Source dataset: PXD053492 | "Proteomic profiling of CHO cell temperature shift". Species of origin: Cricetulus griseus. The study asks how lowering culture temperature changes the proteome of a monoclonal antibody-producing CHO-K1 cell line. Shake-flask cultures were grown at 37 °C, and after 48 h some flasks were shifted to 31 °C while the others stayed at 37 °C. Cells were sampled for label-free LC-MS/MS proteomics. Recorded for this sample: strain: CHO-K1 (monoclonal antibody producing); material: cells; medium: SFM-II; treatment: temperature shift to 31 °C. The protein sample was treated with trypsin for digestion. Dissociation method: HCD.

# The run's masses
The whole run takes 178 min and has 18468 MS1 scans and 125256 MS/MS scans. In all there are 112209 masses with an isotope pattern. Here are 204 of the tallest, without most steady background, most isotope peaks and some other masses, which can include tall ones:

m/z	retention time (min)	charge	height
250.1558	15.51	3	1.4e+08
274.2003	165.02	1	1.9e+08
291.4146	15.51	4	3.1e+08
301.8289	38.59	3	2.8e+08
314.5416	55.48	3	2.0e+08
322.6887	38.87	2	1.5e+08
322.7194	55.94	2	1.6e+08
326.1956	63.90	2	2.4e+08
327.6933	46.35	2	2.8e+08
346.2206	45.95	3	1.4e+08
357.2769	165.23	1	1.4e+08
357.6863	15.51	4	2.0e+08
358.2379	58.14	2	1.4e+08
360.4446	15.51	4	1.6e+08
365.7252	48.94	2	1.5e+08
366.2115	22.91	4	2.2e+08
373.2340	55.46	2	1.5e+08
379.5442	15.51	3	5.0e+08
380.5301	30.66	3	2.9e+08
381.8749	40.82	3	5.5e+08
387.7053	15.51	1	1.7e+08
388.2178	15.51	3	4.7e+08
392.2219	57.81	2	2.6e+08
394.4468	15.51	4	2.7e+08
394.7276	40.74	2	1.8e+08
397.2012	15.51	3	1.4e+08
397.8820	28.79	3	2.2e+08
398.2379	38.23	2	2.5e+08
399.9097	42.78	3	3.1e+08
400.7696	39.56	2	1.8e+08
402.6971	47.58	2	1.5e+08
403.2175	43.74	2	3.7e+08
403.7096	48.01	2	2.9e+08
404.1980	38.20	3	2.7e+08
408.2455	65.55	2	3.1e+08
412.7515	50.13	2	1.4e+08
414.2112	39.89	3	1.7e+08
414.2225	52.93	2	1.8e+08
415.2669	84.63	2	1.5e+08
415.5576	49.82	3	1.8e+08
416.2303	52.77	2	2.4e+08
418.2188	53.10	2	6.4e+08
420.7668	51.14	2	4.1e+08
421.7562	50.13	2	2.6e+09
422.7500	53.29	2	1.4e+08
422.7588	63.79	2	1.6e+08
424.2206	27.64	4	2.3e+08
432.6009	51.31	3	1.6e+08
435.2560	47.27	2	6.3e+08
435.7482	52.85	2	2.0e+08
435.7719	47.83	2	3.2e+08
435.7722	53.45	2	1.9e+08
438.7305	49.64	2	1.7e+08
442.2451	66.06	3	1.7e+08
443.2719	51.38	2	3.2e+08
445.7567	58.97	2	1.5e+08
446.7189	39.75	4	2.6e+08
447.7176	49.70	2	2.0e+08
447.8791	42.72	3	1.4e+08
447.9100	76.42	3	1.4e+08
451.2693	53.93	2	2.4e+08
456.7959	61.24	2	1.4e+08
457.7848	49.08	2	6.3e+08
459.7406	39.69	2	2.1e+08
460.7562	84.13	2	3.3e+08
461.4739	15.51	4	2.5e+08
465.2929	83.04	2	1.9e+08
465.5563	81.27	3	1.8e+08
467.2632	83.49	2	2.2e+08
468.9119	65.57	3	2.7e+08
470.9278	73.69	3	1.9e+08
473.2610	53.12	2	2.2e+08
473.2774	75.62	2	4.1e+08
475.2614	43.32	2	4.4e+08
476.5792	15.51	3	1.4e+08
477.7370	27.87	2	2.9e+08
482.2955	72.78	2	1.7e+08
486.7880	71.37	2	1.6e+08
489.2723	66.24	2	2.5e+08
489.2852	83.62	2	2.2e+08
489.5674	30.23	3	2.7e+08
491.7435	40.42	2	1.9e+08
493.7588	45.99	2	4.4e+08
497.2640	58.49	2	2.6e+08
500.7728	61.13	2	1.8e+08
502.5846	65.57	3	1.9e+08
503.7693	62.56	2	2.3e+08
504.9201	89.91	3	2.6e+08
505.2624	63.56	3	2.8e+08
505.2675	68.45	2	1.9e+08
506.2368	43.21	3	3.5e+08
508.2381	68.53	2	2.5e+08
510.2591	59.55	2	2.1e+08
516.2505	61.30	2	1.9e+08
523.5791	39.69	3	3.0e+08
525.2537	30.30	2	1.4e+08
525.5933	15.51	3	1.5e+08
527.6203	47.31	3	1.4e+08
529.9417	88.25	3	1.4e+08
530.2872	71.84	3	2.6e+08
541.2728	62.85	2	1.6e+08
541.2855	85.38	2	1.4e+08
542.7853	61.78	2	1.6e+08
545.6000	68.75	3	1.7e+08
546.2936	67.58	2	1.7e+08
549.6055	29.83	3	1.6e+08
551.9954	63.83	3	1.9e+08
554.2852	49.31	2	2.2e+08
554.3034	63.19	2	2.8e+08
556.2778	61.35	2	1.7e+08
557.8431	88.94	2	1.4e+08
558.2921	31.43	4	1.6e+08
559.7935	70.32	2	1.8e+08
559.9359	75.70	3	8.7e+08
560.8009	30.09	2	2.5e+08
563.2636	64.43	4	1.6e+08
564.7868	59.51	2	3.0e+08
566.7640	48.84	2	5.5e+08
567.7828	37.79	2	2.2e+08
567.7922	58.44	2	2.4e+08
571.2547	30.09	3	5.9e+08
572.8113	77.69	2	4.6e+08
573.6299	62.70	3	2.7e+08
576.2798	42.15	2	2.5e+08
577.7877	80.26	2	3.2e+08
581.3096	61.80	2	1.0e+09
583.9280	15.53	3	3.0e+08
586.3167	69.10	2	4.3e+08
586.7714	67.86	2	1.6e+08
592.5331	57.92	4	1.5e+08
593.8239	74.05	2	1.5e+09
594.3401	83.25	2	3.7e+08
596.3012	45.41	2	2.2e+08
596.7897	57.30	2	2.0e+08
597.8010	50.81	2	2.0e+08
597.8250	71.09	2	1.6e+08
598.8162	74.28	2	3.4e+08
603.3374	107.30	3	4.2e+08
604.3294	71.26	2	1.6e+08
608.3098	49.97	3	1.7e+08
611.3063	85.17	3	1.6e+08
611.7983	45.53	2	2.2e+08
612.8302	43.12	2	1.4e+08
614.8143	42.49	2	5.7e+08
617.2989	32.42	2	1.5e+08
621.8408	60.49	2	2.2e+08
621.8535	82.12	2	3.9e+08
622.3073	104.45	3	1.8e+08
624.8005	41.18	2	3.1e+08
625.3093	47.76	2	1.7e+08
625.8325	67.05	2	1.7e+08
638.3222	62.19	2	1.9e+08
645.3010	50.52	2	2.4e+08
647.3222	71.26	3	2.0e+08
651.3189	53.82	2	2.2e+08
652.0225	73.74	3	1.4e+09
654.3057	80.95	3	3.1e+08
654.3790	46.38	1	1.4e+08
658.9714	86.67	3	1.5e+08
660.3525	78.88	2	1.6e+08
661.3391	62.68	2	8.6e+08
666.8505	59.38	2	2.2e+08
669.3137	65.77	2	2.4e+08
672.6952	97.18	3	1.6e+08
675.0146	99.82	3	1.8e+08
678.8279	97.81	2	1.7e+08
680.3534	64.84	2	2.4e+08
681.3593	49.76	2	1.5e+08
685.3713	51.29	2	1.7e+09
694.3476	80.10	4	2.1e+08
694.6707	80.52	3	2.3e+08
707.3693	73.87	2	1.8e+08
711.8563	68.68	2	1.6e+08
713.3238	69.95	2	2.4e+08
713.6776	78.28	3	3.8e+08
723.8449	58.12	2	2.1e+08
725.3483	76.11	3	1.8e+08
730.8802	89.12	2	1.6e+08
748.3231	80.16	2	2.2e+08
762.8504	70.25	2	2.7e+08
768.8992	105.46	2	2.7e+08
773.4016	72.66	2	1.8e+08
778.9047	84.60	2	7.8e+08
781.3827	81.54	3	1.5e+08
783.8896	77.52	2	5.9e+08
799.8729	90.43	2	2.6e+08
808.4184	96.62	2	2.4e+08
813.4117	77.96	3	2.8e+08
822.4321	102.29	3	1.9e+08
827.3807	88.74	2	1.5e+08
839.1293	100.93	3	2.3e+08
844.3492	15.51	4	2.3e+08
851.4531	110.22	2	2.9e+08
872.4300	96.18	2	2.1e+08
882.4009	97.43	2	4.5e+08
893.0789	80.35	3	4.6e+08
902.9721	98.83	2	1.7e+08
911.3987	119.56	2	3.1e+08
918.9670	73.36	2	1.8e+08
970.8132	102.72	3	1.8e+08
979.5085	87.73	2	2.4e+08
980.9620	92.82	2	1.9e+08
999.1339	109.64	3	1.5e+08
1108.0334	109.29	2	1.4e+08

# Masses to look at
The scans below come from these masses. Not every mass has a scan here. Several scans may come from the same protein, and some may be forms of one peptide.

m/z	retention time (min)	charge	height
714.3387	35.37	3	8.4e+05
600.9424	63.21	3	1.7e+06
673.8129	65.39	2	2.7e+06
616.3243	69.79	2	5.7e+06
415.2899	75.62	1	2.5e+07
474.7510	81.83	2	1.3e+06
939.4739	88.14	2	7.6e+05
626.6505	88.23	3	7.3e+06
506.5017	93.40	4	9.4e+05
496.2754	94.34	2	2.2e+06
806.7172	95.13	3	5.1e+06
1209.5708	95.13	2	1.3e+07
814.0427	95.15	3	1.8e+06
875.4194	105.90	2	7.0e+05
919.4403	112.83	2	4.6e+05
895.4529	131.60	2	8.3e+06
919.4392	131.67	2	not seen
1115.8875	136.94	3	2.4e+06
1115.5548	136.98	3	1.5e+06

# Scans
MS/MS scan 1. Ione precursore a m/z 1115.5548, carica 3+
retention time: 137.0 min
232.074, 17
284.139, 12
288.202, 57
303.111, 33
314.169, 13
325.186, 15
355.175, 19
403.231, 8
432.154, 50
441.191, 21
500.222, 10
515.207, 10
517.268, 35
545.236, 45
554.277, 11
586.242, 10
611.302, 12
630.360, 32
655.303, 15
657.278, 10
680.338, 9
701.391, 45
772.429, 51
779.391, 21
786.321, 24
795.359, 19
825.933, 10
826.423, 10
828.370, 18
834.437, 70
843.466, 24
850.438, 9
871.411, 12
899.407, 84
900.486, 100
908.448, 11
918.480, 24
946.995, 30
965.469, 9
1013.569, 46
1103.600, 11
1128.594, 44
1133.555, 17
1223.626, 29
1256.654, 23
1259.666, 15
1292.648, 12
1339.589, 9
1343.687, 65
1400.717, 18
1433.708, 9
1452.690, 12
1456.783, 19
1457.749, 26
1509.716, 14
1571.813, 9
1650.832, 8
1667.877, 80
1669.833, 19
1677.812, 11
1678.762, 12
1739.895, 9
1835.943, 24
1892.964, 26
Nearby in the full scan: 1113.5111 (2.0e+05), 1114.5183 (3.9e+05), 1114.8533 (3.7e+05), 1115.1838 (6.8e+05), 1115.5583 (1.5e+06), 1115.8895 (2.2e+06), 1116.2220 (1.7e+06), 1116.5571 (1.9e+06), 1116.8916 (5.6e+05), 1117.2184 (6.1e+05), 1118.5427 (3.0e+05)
Labelled peaks: y2 +LR (288.202); y3 +D (403.231); y4 +N (517.268); y5 +L (630.360); y6 +A (701.391); y7 +A (772.429); y8 +A (843.466); y9 +G (900.486); y10 +L (1013.569); y11 +D (1128.594); y12 +Q (1256.654); y13 +S (1343.687); y14 +L (1456.783); y16 +PN (1667.877); y16 2+ (834.437); y18 +PA (1835.943); y18 2+ (918.480); y19 +G (1892.964); y19 2+ (946.995); y24 2+ (1223.626); y27 2+ +PWA (1400.717); b2 +C[Carbamidomethyl]A (232.074); b3 +A (303.111); b4 +E (432.154); b5 +L (545.236); b7 +PW (828.370); b8 +A (899.407); b12 (1339.589); b13 +L (1452.690); b14 +G (1509.716); y16-NH3 (1650.832); y16-NH3 2+ (825.933); a8 (871.411); internal PW (284.139); internal AEL (314.169); internal PNL (325.186); internal PWA (355.175); internal PDLDL (554.277); internal PDLDLG (611.302); internal PNLSQD (655.303); internal PWAPDL (680.338)
Best candidate: C[Carbamidomethyl]AAELPWAPDLDLGPAPNLSQDLGAAALNDLR
Certainty: very strong, 99%

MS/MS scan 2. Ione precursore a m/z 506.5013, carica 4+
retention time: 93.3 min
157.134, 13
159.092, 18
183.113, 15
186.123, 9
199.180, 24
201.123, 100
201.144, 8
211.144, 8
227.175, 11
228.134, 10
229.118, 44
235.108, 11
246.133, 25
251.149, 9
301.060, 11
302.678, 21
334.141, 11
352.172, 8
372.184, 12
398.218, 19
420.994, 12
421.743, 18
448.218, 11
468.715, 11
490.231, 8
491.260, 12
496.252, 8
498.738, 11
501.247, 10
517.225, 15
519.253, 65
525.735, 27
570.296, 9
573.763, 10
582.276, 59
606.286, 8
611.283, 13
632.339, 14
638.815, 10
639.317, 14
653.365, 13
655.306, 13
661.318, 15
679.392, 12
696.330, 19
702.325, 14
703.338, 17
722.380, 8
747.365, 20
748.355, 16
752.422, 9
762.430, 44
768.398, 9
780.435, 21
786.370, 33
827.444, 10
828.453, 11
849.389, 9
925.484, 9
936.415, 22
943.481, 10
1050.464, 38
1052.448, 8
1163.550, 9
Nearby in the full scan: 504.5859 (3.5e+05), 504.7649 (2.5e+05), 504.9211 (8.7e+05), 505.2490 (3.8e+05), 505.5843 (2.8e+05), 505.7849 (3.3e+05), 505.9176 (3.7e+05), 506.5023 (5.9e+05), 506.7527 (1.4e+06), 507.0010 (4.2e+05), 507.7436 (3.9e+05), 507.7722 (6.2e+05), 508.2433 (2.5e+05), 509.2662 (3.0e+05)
Labelled peaks: y3 +YWK (496.252); y4 +D (611.283); y6 +TH (849.389); y7 +S (936.415); y7 2+ (468.715); y8 +N (1050.464); y8 2+ (525.735); y9 +I (1163.550); y9 2+ (582.276); y10 2+ +I (638.815); y11 2+ +D (696.330); b2 +GK (186.123); b4 +DF (448.218); b5 +A (519.253); b6 +I (632.339); b7 +D (747.365); y8-NH3 2+ (517.225); y9-NH3 2+ (573.763); b5-H2O (501.247); a5 (491.260); internal DFA (334.141); W immonium (159.092); y10 2+ M+1 (639.317)
Best candidate: GKDFAIDIINSTHDYWK
Certainty: very strong, 99%

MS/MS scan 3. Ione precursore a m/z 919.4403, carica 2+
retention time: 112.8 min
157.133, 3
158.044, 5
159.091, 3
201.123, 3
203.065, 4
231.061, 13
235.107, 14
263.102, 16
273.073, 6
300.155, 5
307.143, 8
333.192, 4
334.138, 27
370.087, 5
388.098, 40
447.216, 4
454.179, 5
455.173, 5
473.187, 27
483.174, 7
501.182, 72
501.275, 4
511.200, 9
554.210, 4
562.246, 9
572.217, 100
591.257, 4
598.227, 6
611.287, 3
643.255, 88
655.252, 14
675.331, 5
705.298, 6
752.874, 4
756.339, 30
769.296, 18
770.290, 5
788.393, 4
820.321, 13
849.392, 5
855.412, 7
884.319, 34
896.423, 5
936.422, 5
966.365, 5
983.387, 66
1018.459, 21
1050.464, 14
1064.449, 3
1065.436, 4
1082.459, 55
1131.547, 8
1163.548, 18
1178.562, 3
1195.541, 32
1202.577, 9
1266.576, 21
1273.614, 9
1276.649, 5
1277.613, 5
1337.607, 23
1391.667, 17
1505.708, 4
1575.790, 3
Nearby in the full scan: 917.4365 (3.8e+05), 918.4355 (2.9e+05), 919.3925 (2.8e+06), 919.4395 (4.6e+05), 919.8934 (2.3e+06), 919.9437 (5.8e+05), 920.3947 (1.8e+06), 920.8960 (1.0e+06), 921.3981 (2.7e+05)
Compared with scan 2, the neutral mass is about 185.11 Da lighter. The peaks in common include scan 2's y4, y6, y7, y8 and y9. Shifted by that mass: that scan's b4 to 263.102 (b2 here), b5 to 334.138 (b3 here), b7 to 562.246 (b5 here).
Labelled peaks: y2 +WK (333.192); y4 +DY (611.287); y6 +TH (849.392); y7 +S (936.422); y8 +N (1050.464); y9 +I (1163.548); y10 +I (1276.649); y11 +D (1391.667); y12 2+ +I (752.874); y13 +A (1575.790); y13 2+ (788.393); b2 +DF (263.102); b3 +A (334.138); b4 +I (447.216); b5 +D (562.246); b6 +I (675.331); b13 (1505.708); a2 (235.107); W immonium (159.091)
Best candidate: DFAIDIINSTHDYWK
Certainty: very strong, 99%

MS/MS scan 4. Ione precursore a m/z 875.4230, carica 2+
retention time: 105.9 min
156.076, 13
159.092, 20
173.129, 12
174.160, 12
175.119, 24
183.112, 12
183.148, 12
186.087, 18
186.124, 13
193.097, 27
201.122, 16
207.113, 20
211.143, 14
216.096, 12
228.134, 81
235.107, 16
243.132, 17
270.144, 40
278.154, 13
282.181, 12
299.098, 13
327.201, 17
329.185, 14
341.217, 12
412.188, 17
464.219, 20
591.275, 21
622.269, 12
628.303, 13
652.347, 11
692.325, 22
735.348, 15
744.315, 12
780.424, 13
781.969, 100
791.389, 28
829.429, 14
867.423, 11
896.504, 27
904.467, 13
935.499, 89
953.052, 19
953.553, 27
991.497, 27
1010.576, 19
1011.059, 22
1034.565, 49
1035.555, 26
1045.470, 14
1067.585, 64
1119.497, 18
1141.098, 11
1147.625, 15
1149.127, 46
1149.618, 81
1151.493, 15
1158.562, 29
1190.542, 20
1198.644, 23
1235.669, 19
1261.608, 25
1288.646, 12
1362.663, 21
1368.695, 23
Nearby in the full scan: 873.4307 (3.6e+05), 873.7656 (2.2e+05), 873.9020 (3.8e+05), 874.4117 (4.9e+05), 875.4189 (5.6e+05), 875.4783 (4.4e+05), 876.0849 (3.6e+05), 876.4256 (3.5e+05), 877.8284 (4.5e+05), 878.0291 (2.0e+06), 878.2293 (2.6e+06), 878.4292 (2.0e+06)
Labelled peaks: y11 (1288.646); b2 +GQ (186.087); b9 (1045.470); b10 +I (1158.562); b11 2+ +P (628.303); b12 +I (1368.695)
Best candidate: GQYISPFHDIPIYAE
Certainty: very weak, 35%

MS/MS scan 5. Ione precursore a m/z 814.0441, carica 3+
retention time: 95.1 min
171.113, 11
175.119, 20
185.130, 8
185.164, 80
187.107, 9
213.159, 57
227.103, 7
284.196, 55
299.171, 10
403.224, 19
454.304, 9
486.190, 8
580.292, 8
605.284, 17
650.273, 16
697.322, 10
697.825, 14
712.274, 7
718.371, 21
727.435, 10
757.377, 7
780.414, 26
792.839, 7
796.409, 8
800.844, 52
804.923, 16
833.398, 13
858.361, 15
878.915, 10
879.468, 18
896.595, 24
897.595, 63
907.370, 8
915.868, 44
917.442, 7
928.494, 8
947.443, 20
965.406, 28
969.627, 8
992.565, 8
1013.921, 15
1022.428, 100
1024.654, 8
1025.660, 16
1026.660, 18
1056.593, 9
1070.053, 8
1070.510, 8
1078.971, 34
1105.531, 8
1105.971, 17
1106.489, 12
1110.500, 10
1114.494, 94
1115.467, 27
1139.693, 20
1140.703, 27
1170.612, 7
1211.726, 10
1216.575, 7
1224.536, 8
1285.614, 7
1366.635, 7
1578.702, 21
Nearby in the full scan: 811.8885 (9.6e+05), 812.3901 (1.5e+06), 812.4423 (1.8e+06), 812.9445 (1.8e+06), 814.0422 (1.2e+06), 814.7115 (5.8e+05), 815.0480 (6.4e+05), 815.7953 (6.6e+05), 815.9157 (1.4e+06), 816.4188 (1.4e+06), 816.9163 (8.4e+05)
Labelled peaks: y1 +R (175.119); y3 +VE (403.224); y5 +SD (605.284); y6 +I (718.371); y7 +D (833.398); y8 +N (947.443); y9 +Y (1110.500); y10 +N (1224.536); y12 +AA (1366.635); y14 +PD (1578.702); y15 2+ +D[Cation:Na] (858.361); y16 2+ +D (915.868); y17 2+ +V (965.406); y18 2+ +N (1022.428); y19 2+ +I (1078.971); y20 2+ +A (1114.494); b2 +VI (213.159); b3 +A (284.196); b12 (1216.575); y16-NH3 2+ (907.370); y18-NH3 2+ (1013.921); y20-NH3 2+ (1105.971); a2 (185.164); internal IA (185.130); internal AIN (299.171)
Best candidate: VIAINVDDPDAANYNDISDVER with a sodium ion in place of a proton (+21.982 Da) (unlocalised)
Certainty: strong, 90%

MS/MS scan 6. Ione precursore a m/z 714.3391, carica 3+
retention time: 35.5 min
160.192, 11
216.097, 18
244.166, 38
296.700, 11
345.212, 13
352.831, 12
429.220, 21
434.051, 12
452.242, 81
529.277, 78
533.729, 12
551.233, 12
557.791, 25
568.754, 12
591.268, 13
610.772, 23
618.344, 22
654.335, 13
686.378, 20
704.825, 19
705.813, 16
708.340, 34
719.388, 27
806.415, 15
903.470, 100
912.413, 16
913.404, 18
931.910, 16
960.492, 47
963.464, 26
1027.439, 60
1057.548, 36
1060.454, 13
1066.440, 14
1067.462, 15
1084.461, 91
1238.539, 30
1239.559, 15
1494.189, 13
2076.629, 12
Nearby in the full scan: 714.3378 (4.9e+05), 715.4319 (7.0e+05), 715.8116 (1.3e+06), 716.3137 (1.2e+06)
Labelled peaks: y2 +PK (244.166); y3 +T (345.212); y6 +SSV (618.344); y7 +T (719.388); y8 +S (806.415); y9 +P (903.470); y9 2+ (452.242); y10 +G (960.492); y11 +P (1057.548); y11 2+ (529.277); y12 2+ +G (557.791); y19 2+ (963.464); b2 +NT (216.097); b4 +GR (429.220); b6 +PQ (654.335); b8 +EE (912.413); b9 +D (1027.439); b10 +G (1084.461); b11 2+ +P (591.268); b12 +G (1238.539); b10-H2O (1066.440); b10-H2O 2+ (533.729); b12-H2O 2+ (610.772); prec-H2O 3+ (708.340)
Best candidate: NTGRPQEEDGPGPSTSSVTPK
Certainty: very strong, 99%

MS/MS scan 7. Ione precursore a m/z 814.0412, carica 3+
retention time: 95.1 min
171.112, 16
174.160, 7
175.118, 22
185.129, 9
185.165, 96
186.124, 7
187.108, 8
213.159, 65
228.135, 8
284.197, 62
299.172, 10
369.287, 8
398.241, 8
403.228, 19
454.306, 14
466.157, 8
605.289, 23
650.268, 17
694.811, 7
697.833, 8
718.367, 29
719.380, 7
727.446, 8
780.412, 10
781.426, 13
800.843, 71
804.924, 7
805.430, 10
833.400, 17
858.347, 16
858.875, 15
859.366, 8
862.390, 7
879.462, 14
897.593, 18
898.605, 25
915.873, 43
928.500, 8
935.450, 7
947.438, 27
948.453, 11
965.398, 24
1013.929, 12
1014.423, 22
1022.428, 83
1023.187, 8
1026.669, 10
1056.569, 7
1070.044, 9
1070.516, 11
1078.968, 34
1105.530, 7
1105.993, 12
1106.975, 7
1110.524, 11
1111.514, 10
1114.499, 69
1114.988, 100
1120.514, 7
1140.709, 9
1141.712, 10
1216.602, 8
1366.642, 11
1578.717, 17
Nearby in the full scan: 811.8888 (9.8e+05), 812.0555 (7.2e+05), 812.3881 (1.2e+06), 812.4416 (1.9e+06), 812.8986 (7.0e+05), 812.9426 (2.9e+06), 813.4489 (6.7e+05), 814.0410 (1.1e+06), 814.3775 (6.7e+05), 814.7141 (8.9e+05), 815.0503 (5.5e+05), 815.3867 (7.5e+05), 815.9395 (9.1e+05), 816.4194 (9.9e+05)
The same precursor as scan 5 and at about the same time. A modification may sit on another residue here, which would move the fragments between the two sites. The peaks in common include scan 5's y9, y12, y15 2+, y16 2+, y17 2+, y18 2+, y19 2+ and y20 2+.
Labelled peaks: y1 +R (175.118); y3 +VE (403.228); y5 +SD (605.289); y6 +I (718.367); y7 +D (833.400); y8 +N (947.438); y9 +Y (1110.524); y12 +AAN (1366.642); y14 2+ +PD[Cation:Na] (800.843); y15 2+ +D (858.347); y16 2+ +D (915.873); y17 2+ +V (965.398); y18 2+ +N (1022.428); y19 2+ +I (1078.968); y20 2+ +A (1114.499); b2 +VI (213.159); b3 +A (284.197); b12 (1216.602); y18-NH3 2+ (1013.929); y20-NH3 2+ (1105.993); a2 (185.165); internal IA (185.129); internal IN (228.135); internal AIN (299.172); internal AINV (398.241); y18-NH3 2+ M+1 (1014.423)
Best candidate: VIAINVDDPDAANYNDISDVER plus a sodium ion in place of a proton (+21.982 Da), site not determined
Certainty: strong, 90%

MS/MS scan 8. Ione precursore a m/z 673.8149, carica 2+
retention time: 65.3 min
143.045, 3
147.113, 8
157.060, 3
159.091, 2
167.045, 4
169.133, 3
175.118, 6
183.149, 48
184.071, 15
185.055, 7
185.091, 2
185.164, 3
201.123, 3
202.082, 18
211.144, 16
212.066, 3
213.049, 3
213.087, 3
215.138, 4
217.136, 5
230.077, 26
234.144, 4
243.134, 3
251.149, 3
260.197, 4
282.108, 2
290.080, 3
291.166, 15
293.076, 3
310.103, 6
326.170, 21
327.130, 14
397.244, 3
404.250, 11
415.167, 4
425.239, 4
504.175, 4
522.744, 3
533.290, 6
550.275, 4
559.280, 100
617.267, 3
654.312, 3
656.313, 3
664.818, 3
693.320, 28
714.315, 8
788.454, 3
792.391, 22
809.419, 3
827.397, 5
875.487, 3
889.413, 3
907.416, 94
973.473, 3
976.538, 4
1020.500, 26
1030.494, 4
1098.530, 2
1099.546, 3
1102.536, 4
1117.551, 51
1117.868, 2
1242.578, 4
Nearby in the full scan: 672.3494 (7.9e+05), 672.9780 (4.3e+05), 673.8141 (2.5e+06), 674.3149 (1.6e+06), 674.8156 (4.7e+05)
Labelled peaks: y1 +K (147.113); y2 +S (234.144); y3 +G (291.166); y4 +I (404.250); y5 +E (533.290); y6 +C[Carbamidomethyl] (693.320); y7 +V (792.391); y8 +D (907.416); y9 +I (1020.500); y10 +P (1117.551); y10 2+ (559.280); b2 +ND (230.077); b3 +P (327.130); b6 +IDV (654.312); y8-H2O (889.413); y10-H2O (1099.546); y10-H2O 2+ (550.275); b2-H2O (212.066); b2-NH3 (213.049); b3-NH3 (310.103); a2 (202.082); internal PI-CO (183.149); internal DP-CO (185.091); internal PI (211.144); internal DP (213.087); internal EI-CO (215.138); internal EI (243.134); internal C[Carbamidomethyl]E (290.080); internal DPI (326.170); internal PIDV (425.239); internal DVC[Carbamidomethyl]E (504.175); internal PIDVC[Carbamidomethyl]E (714.315)
Best candidate: NDPIDVC[Carbamidomethyl]EIGSK
Certainty: very strong, 99%

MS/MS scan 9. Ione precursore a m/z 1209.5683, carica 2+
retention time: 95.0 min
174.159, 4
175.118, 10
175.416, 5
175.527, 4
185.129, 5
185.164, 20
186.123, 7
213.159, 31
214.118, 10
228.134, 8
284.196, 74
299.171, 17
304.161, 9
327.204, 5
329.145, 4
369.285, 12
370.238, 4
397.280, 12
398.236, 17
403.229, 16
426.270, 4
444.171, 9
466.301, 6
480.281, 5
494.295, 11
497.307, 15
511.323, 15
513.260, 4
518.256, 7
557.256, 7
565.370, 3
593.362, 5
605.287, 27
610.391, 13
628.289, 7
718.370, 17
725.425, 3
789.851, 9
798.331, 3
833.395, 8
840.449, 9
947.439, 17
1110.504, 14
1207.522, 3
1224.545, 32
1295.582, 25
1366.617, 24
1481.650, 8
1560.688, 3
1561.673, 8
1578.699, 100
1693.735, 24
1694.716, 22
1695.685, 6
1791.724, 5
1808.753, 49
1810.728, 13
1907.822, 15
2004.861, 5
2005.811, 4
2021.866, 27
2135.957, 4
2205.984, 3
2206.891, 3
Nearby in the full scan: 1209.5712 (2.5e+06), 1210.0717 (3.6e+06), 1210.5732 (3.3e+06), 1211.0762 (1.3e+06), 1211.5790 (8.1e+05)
Compared with scan 7, the neutral mass is about 21.98 Da lighter. Shared peaks include that scan's y1, y3, y5, y6, y7, y8, y9 and y12. Moved by the same mass, divided by the ion's charge: scan 7's y14 2+ to 789.851.
Labelled peaks: y1 +R (175.118); y2 +E (304.161); y3 +V (403.229); y4 +D (518.256); y5 +S (605.287); y6 +I (718.370); y7 +D (833.395); y8 +N (947.439); y9 +Y (1110.504); y10 +N (1224.545); y11 +A (1295.582); y12 +A (1366.617); y13 +D (1481.650); y14 +P (1578.699); y14 2+ (789.851); y15 +D (1693.735); y16 +D (1808.753); y17 +V (1907.822); y18 +N (2021.866); y20 +AI (2205.984); b2 +VI (213.159); b3 +A (284.196); b4 +I (397.280); b5 +N (511.323); b6 +V (610.391); b8 +DD (840.449); y10-NH3 (1207.522); y14-H2O (1560.688); y14-NH3 (1561.673); y16-NH3 (1791.724); b5-NH3 (494.295); b6-NH3 (593.362); a2 (185.164); a4 (369.285); internal IA (185.129); internal NV-CO (186.123); internal NV (214.118); internal IN (228.134); internal AIN (299.171); internal INV (327.204); internal NVD (329.145); internal AINV (398.236); internal NVDD (444.171)
Best candidate: VIAINVDDPDAANYNDISDVER
Certainty: very strong, 99%

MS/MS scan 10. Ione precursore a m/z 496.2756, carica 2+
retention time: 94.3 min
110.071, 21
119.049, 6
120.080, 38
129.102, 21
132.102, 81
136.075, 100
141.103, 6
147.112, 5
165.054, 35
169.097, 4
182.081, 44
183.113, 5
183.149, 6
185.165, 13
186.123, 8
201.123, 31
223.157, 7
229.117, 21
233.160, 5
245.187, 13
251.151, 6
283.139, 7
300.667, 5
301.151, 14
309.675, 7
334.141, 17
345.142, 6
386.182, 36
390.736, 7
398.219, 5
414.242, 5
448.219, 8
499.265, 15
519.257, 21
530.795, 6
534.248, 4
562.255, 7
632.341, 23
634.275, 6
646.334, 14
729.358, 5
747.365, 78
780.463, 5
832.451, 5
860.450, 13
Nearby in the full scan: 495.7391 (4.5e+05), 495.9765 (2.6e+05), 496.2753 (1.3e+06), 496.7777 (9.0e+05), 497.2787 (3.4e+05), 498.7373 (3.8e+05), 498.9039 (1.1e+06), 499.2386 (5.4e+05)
Against scan 2, the neutral mass is about 1031.44 Da lighter. The peaks in common include scan 2's b2, b4, b5, b6 and b7.
Labelled peaks: y1 +I (132.102); y2 +I (245.187); b2 +GK (186.123); b3 +D (301.151); b4 +F (448.219); b5 +A (519.257); b6 +I (632.341); b7 +D (747.365); b8 +I (860.450); b2-NH3 (169.097); b3-H2O (283.139); b7-H2O (729.358); a8 (832.451); internal DFA (334.141); F immonium (120.080)
Best candidate: GKDFAIDII
Certainty: very strong, 99%

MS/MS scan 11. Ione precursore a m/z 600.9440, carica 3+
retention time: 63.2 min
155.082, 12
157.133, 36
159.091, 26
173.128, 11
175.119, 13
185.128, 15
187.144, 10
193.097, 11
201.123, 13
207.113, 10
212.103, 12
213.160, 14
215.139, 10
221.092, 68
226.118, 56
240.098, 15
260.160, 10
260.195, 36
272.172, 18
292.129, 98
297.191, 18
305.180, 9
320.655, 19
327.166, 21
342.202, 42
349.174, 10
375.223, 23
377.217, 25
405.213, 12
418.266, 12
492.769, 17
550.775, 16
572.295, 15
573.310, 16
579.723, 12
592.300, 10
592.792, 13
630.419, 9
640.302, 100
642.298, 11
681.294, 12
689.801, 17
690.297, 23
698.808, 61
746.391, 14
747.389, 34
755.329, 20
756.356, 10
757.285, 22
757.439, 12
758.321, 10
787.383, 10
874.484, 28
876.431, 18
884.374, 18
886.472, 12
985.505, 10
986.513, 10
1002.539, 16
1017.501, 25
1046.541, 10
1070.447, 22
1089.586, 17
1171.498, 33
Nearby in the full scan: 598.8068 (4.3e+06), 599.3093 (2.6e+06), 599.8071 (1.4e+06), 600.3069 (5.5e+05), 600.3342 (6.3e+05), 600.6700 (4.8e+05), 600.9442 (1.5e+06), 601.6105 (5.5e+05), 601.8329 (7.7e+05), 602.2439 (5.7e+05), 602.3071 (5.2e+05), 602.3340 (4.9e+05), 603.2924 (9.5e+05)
Labelled peaks: y3 +SDK (349.174); y6 +PGH (640.302); y6 2+ (320.655); y7 +D (755.329); y8 +E (884.374); y9 +W (1070.447); y10 +T (1171.498); y12 2+ +PQ (698.808); b2 +YG (221.092); b3 +A (292.129); b4 +I (405.213); y12-H2O 2+ (689.801); y12-NH3 2+ (690.297); a2 (193.097); a4 (377.217); internal PQT (327.166); W immonium (159.091)
Best candidate: YGAIPQTWEDPGHSDK
Certainty: very strong, 99%

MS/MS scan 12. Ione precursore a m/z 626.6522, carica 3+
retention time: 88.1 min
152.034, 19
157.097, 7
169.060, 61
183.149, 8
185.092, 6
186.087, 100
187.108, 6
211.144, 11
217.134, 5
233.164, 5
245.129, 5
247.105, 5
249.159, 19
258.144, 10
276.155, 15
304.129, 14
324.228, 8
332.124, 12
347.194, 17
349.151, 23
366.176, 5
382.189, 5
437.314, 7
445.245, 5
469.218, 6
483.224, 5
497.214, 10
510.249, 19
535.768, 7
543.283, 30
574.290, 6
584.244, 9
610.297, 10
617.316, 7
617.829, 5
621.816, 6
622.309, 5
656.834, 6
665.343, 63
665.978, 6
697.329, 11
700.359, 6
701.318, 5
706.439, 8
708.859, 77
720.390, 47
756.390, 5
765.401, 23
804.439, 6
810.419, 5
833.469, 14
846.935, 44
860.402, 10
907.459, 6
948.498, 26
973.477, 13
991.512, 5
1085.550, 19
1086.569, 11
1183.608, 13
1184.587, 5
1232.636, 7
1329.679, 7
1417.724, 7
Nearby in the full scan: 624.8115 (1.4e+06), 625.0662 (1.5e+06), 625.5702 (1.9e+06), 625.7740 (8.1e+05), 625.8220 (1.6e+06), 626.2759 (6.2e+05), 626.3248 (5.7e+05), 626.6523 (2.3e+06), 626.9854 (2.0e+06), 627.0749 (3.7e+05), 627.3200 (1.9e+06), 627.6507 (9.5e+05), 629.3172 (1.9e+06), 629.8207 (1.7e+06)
Labelled peaks: y2 +EK (276.155); y3 +A (347.194); y4 +Y (510.249); y6 +PI (720.390); y7 +I (833.469); y8 +D (948.498); y9 +H (1085.550); y9 2+ (543.283); y10 +F (1232.636); y11 +P (1329.679); y11 2+ (665.343); y12 2+ +S (708.859); y13 2+ +I (765.401); y14 2+ +Y (846.935); b2 +GQ (186.087); b3 +Y (349.151); y2-H2O (258.144); y11-NH3 2+ (656.834); y13-H2O 2+ (756.390); b2-NH3 (169.060); b3-NH3 (332.124); internal SP-CO (157.097); internal IP-CO (183.149); internal SP (185.092); internal IP (211.144); internal PF-CO (217.134); internal PF (245.129); internal IPI (324.228); internal HDI (366.176); internal PFH (382.189); internal ISPF (445.245); internal SPFH (469.218); internal PFHD (497.214); internal PFHDI (610.297)
Best candidate: GQYISPFHDIPIYAEK
Certainty: very strong, 99%

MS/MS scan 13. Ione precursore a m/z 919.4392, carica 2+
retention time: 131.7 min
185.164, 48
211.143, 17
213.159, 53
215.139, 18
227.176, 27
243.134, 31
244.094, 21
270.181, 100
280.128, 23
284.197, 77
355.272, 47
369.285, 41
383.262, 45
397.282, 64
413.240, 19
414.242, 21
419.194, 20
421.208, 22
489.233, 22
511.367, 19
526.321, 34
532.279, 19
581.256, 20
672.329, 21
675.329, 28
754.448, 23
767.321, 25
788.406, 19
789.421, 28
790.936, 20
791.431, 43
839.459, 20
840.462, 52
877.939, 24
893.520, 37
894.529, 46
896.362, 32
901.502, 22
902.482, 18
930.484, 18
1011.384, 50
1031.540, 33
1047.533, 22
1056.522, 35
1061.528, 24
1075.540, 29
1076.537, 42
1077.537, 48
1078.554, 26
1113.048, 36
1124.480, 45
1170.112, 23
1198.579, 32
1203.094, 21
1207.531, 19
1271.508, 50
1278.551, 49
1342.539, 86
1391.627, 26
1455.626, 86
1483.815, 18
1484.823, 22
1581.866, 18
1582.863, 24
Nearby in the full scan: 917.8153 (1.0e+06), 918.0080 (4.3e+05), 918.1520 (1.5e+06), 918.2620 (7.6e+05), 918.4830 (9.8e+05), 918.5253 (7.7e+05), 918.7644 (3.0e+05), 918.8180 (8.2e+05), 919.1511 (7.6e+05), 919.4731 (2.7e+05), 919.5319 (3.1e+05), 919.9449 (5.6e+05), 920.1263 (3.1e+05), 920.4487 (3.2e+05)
Labelled peaks: y4 (581.256); y6 +GE (767.321); y7 +E (896.362); y8 +D (1011.384); y9 +I (1124.480); y10 +M[Oxidation] (1271.508); y11 +A (1342.539); y12 +L (1455.626); b2 +VL (213.159); b3 +G (270.181); b4 +I (383.262); y11-CH4SO (1278.551); y12-CH4SO (1391.627); a2 (185.164); a4 (355.272); internal LGI (284.197); internal LGIL (397.282)
Best candidate: VLGILAM[Oxidation]IDEGETDW[Dioxidation]K
Certainty: strong, 85%

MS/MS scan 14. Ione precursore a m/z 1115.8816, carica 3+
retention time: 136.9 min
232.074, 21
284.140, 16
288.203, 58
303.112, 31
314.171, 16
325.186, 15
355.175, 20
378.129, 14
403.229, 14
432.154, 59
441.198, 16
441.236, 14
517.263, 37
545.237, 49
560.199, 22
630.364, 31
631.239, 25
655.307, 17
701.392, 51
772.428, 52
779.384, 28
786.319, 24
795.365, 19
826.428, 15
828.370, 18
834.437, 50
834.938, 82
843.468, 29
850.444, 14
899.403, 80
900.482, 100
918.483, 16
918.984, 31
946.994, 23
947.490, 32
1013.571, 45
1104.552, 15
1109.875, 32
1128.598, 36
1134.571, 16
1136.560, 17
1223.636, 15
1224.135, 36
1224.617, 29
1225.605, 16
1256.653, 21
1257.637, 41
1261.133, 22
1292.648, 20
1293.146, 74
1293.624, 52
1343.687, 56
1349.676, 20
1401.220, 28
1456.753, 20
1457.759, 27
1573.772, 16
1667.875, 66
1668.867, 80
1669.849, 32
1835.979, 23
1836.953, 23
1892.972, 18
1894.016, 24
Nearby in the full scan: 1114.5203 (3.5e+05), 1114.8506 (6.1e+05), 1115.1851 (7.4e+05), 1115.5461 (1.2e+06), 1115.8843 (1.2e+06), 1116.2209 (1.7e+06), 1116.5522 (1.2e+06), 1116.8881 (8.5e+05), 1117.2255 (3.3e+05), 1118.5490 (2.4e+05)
Labelled peaks: y2 +LR (288.203); y3 +D (403.229); y6 +ALN (701.392); y7 +A (772.428); y8 +A (843.468); y9 +G (900.482); y10 +L (1013.571); y11 +D (1128.598); y12 +Q (1256.653); y13 +S (1343.687); y16 +PNL (1667.875); y16 2+ (834.437); y18 2+ +PA (918.483); y19 +G (1892.972); y19 2+ (946.994); y24 2+ (1223.636); b2 +C[Carbamidomethyl]A (232.074); b3 +A (303.112); b4 +E (432.154); b5 +L (545.237); b7 +PW (828.370); b8 +A (899.403); prec-NH3 3+ (1109.875); internal PW (284.140); internal AEL (314.171); internal PNL (325.186); internal PWA (355.175); internal PDLD (441.198); internal PNLSQD (655.307); y16 2+ M+1 (834.938); y18 2+ M+1 (918.984); y19 2+ M+1 (947.490); y24 2+ M+1 (1224.135); y16 M+1 (1668.867)
Best candidate: C[Carbamidomethyl]AAELPWAPDLDLGPAPNLSQDLGAAALNDLR with an M+1 precursor
Certainty: weak, 50%
Alternatives: C[Carbamidomethyl]AAELPWAPDLDLGPAPN[Deamidated]LSQDLGAAALNDLR [very weak, 5%]
Deamidation and a 13C precursor both add about 1 Da.

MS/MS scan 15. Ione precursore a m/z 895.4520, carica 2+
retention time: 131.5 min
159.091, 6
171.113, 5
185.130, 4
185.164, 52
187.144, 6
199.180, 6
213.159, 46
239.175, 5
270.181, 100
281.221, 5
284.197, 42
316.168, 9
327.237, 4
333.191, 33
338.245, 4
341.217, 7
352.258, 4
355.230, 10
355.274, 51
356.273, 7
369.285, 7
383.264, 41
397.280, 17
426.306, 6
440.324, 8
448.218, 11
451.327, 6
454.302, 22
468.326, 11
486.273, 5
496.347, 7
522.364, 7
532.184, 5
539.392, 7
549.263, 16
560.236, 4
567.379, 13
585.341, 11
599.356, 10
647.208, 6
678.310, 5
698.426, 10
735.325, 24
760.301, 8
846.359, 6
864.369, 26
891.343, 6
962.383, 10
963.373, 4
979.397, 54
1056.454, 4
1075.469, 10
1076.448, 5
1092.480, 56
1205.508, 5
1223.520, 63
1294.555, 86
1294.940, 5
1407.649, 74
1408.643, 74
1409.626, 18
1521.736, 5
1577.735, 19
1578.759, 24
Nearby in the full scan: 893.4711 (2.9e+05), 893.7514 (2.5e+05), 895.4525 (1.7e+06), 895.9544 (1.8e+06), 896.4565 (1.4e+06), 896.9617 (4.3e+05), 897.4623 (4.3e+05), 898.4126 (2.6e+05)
Against scan 13, this peptide measures about 47.97 Da lighter. The peaks in common include that scan's b2, b3 and b4. Moved by the same mass: that scan's y10 to 1223.520, y11 to 1294.555, y12 to 1407.649.
Labelled peaks: y2 +WK (333.191); y3 +D (448.218); y4 +T (549.263); y5 +E (678.310); y6 +G (735.325); y7 +E (864.369); y8 +D (979.397); y9 +I (1092.480); y10 +M (1223.520); y11 +A (1294.555); y12 +L (1407.649); y14 +GI (1577.735); b2 +VL (213.159); b3 +G (270.181); b4 +I (383.264); b5 +L (496.347); b6 +A (567.379); b7 +M (698.426); y2-NH3 (316.168); y7-H2O (846.359); y10-H2O (1205.508); a2 (185.164); a6 (539.392); internal LG (171.113); internal LA (185.130); internal LGI (284.197); internal GILA (355.230); internal LGIL (397.280); W immonium (159.091); y12 M+1 (1408.643)
Best candidate: VLGILAMIDEGETDWK
Certainty: very strong, 99%

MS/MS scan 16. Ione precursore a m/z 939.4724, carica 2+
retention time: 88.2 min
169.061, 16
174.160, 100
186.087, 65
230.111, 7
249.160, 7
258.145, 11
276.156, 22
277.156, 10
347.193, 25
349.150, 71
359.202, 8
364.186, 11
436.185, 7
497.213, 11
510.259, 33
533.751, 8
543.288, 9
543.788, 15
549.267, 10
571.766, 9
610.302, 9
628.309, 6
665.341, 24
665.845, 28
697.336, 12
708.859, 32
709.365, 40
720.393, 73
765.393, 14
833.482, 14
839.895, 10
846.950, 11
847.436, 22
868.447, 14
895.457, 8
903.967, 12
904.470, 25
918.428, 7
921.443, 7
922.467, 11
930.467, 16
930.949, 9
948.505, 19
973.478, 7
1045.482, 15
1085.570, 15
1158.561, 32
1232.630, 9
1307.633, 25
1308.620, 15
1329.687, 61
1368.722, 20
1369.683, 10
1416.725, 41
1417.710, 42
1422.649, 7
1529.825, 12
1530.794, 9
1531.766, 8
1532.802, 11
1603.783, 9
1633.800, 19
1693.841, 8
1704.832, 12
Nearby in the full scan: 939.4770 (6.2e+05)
The same neutral mass as scan 12, in a different charge state and at about the same time. Recurring here: that scan's y9, y9 2+, y10, y11, y11 2+, y12 2+, y13 2+ and y14 2+.
Labelled peaks: y2 +EK (276.156); y3 +A (347.193); y4 +Y (510.259); y6 +PI (720.393); y7 +I (833.482); y8 +D (948.505); y9 +H (1085.570); y9 2+ (543.288); y10 +F (1232.630); y11 +P (1329.687); y11 2+ (665.341); y12 +S (1416.725); y12 2+ (708.859); y13 +I (1529.825); y13 2+ (765.393); y14 2+ +Y (846.950); b2 +GQ (186.087); b3 +Y (349.150); b5 +IS (549.267); b9 (1045.482); b10 +I (1158.561); b11 2+ +P (628.309); b13 +IY (1531.766); y2-H2O (258.145); b2-NH3 (169.061); prec-H2O 2+ (930.467); prec-NH3 2+ (930.949); internal YI-CO (249.160); internal YI (277.156); internal YIS (364.186); internal PFHD (497.213); internal PFHDI (610.302); y11 2+ M+1 (665.845); y12 2+ M+1 (709.365)
Best candidate: GQYISPFHDIPIYAEK
Certainty: very strong, 99%

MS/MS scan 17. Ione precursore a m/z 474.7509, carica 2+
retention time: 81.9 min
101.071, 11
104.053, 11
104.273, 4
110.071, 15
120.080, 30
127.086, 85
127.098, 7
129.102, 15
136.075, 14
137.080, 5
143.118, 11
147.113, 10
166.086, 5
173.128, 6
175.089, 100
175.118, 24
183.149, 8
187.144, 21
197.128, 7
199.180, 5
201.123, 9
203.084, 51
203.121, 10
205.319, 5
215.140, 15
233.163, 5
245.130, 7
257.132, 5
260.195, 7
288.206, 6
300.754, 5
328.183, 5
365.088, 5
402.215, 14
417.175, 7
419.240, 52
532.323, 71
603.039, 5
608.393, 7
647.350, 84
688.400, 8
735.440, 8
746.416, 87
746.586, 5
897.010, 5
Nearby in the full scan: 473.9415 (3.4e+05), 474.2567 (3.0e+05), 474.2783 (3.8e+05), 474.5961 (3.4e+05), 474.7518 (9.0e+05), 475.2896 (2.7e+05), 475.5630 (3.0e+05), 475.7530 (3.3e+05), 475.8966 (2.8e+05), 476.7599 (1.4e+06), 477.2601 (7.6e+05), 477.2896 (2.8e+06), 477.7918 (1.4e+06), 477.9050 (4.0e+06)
Labelled peaks: y1 +R (175.118); y3 +PF (419.240); y4 +I (532.323); y5 +D (647.350); y6 +V (746.416); b2 +AM (203.084); b4 +VD (417.175); y3-NH3 (402.215); a2 (175.089); internal VDI (328.183); M immonium (104.053); F immonium (120.080)
Best candidate: AMVDIPFR
Certainty: very strong, 99%

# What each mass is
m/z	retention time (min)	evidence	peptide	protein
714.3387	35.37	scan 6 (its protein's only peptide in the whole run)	NTGRPQEEDGPGPSTSSVTPK	Selenos (rests on one peptide)
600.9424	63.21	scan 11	YGAIPQTWEDPGHSDK	inorganic diphosphatase (G3H6S8)
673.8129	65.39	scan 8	NDPIDVC[Carbamidomethyl]EIGSK	inorganic diphosphatase (G3H6S8)
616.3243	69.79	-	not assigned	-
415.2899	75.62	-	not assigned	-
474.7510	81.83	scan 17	AMVDIPFR	Exonuclease 3'-5' domain-containing protein 2 (A0A8C2MUH5)
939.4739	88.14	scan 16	GQYISPFHDIPIYAEK	inorganic diphosphatase (G3H6S8)
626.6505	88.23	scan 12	GQYISPFHDIPIYAEK	inorganic diphosphatase (G3H6S8)
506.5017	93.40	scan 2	GKDFAIDIINSTHDYWK	inorganic diphosphatase (G3H6S8)
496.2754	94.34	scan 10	GKDFAIDII	inorganic diphosphatase (G3H6S8)
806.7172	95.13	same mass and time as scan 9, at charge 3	VIAINVDDPDAANYNDISDVER	inorganic diphosphatase (G3H6S8)
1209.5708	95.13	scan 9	VIAINVDDPDAANYNDISDVER	inorganic diphosphatase (G3H6S8)
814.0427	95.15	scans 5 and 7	VIAINVDDPDAANYNDISDVER, carrying a sodium ion in place of a proton (+21.982 Da) at an undetermined site	inorganic diphosphatase (G3H6S8)
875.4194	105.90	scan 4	GQYISPFHDIPIYAE (only a guess)	inorganic diphosphatase (G3H6S8), if the peptide is right
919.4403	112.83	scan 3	DFAIDIINSTHDYWK	inorganic diphosphatase (G3H6S8)
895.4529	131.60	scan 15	VLGILAMIDEGETDWK	inorganic diphosphatase (G3H6S8)
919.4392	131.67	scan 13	VLGILAM[Oxidation]IDEGETDW[Dioxidation]K	inorganic diphosphatase (G3H6S8)
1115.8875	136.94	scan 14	C[Carbamidomethyl]AAELPWAPDLDLGPAPNLSQDLGAAALNDLR with an M+1 precursor (uncertain)	P3h1, if the peptide is right
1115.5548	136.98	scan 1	C[Carbamidomethyl]AAELPWAPDLDLGPAPNLSQDLGAAALNDLR	P3h1

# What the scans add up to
- Scans 2, 3, 5, 7, 8, 9, 10, 11, 12, 13, 15 and 16: 8 peptides of inorganic diphosphatase (I79_006047, G3H6S8). These scans cover residues 26-41, 76-91, 99-110, 122-159 and 194-210 of its 329 residues. Scan 4 may belong here too.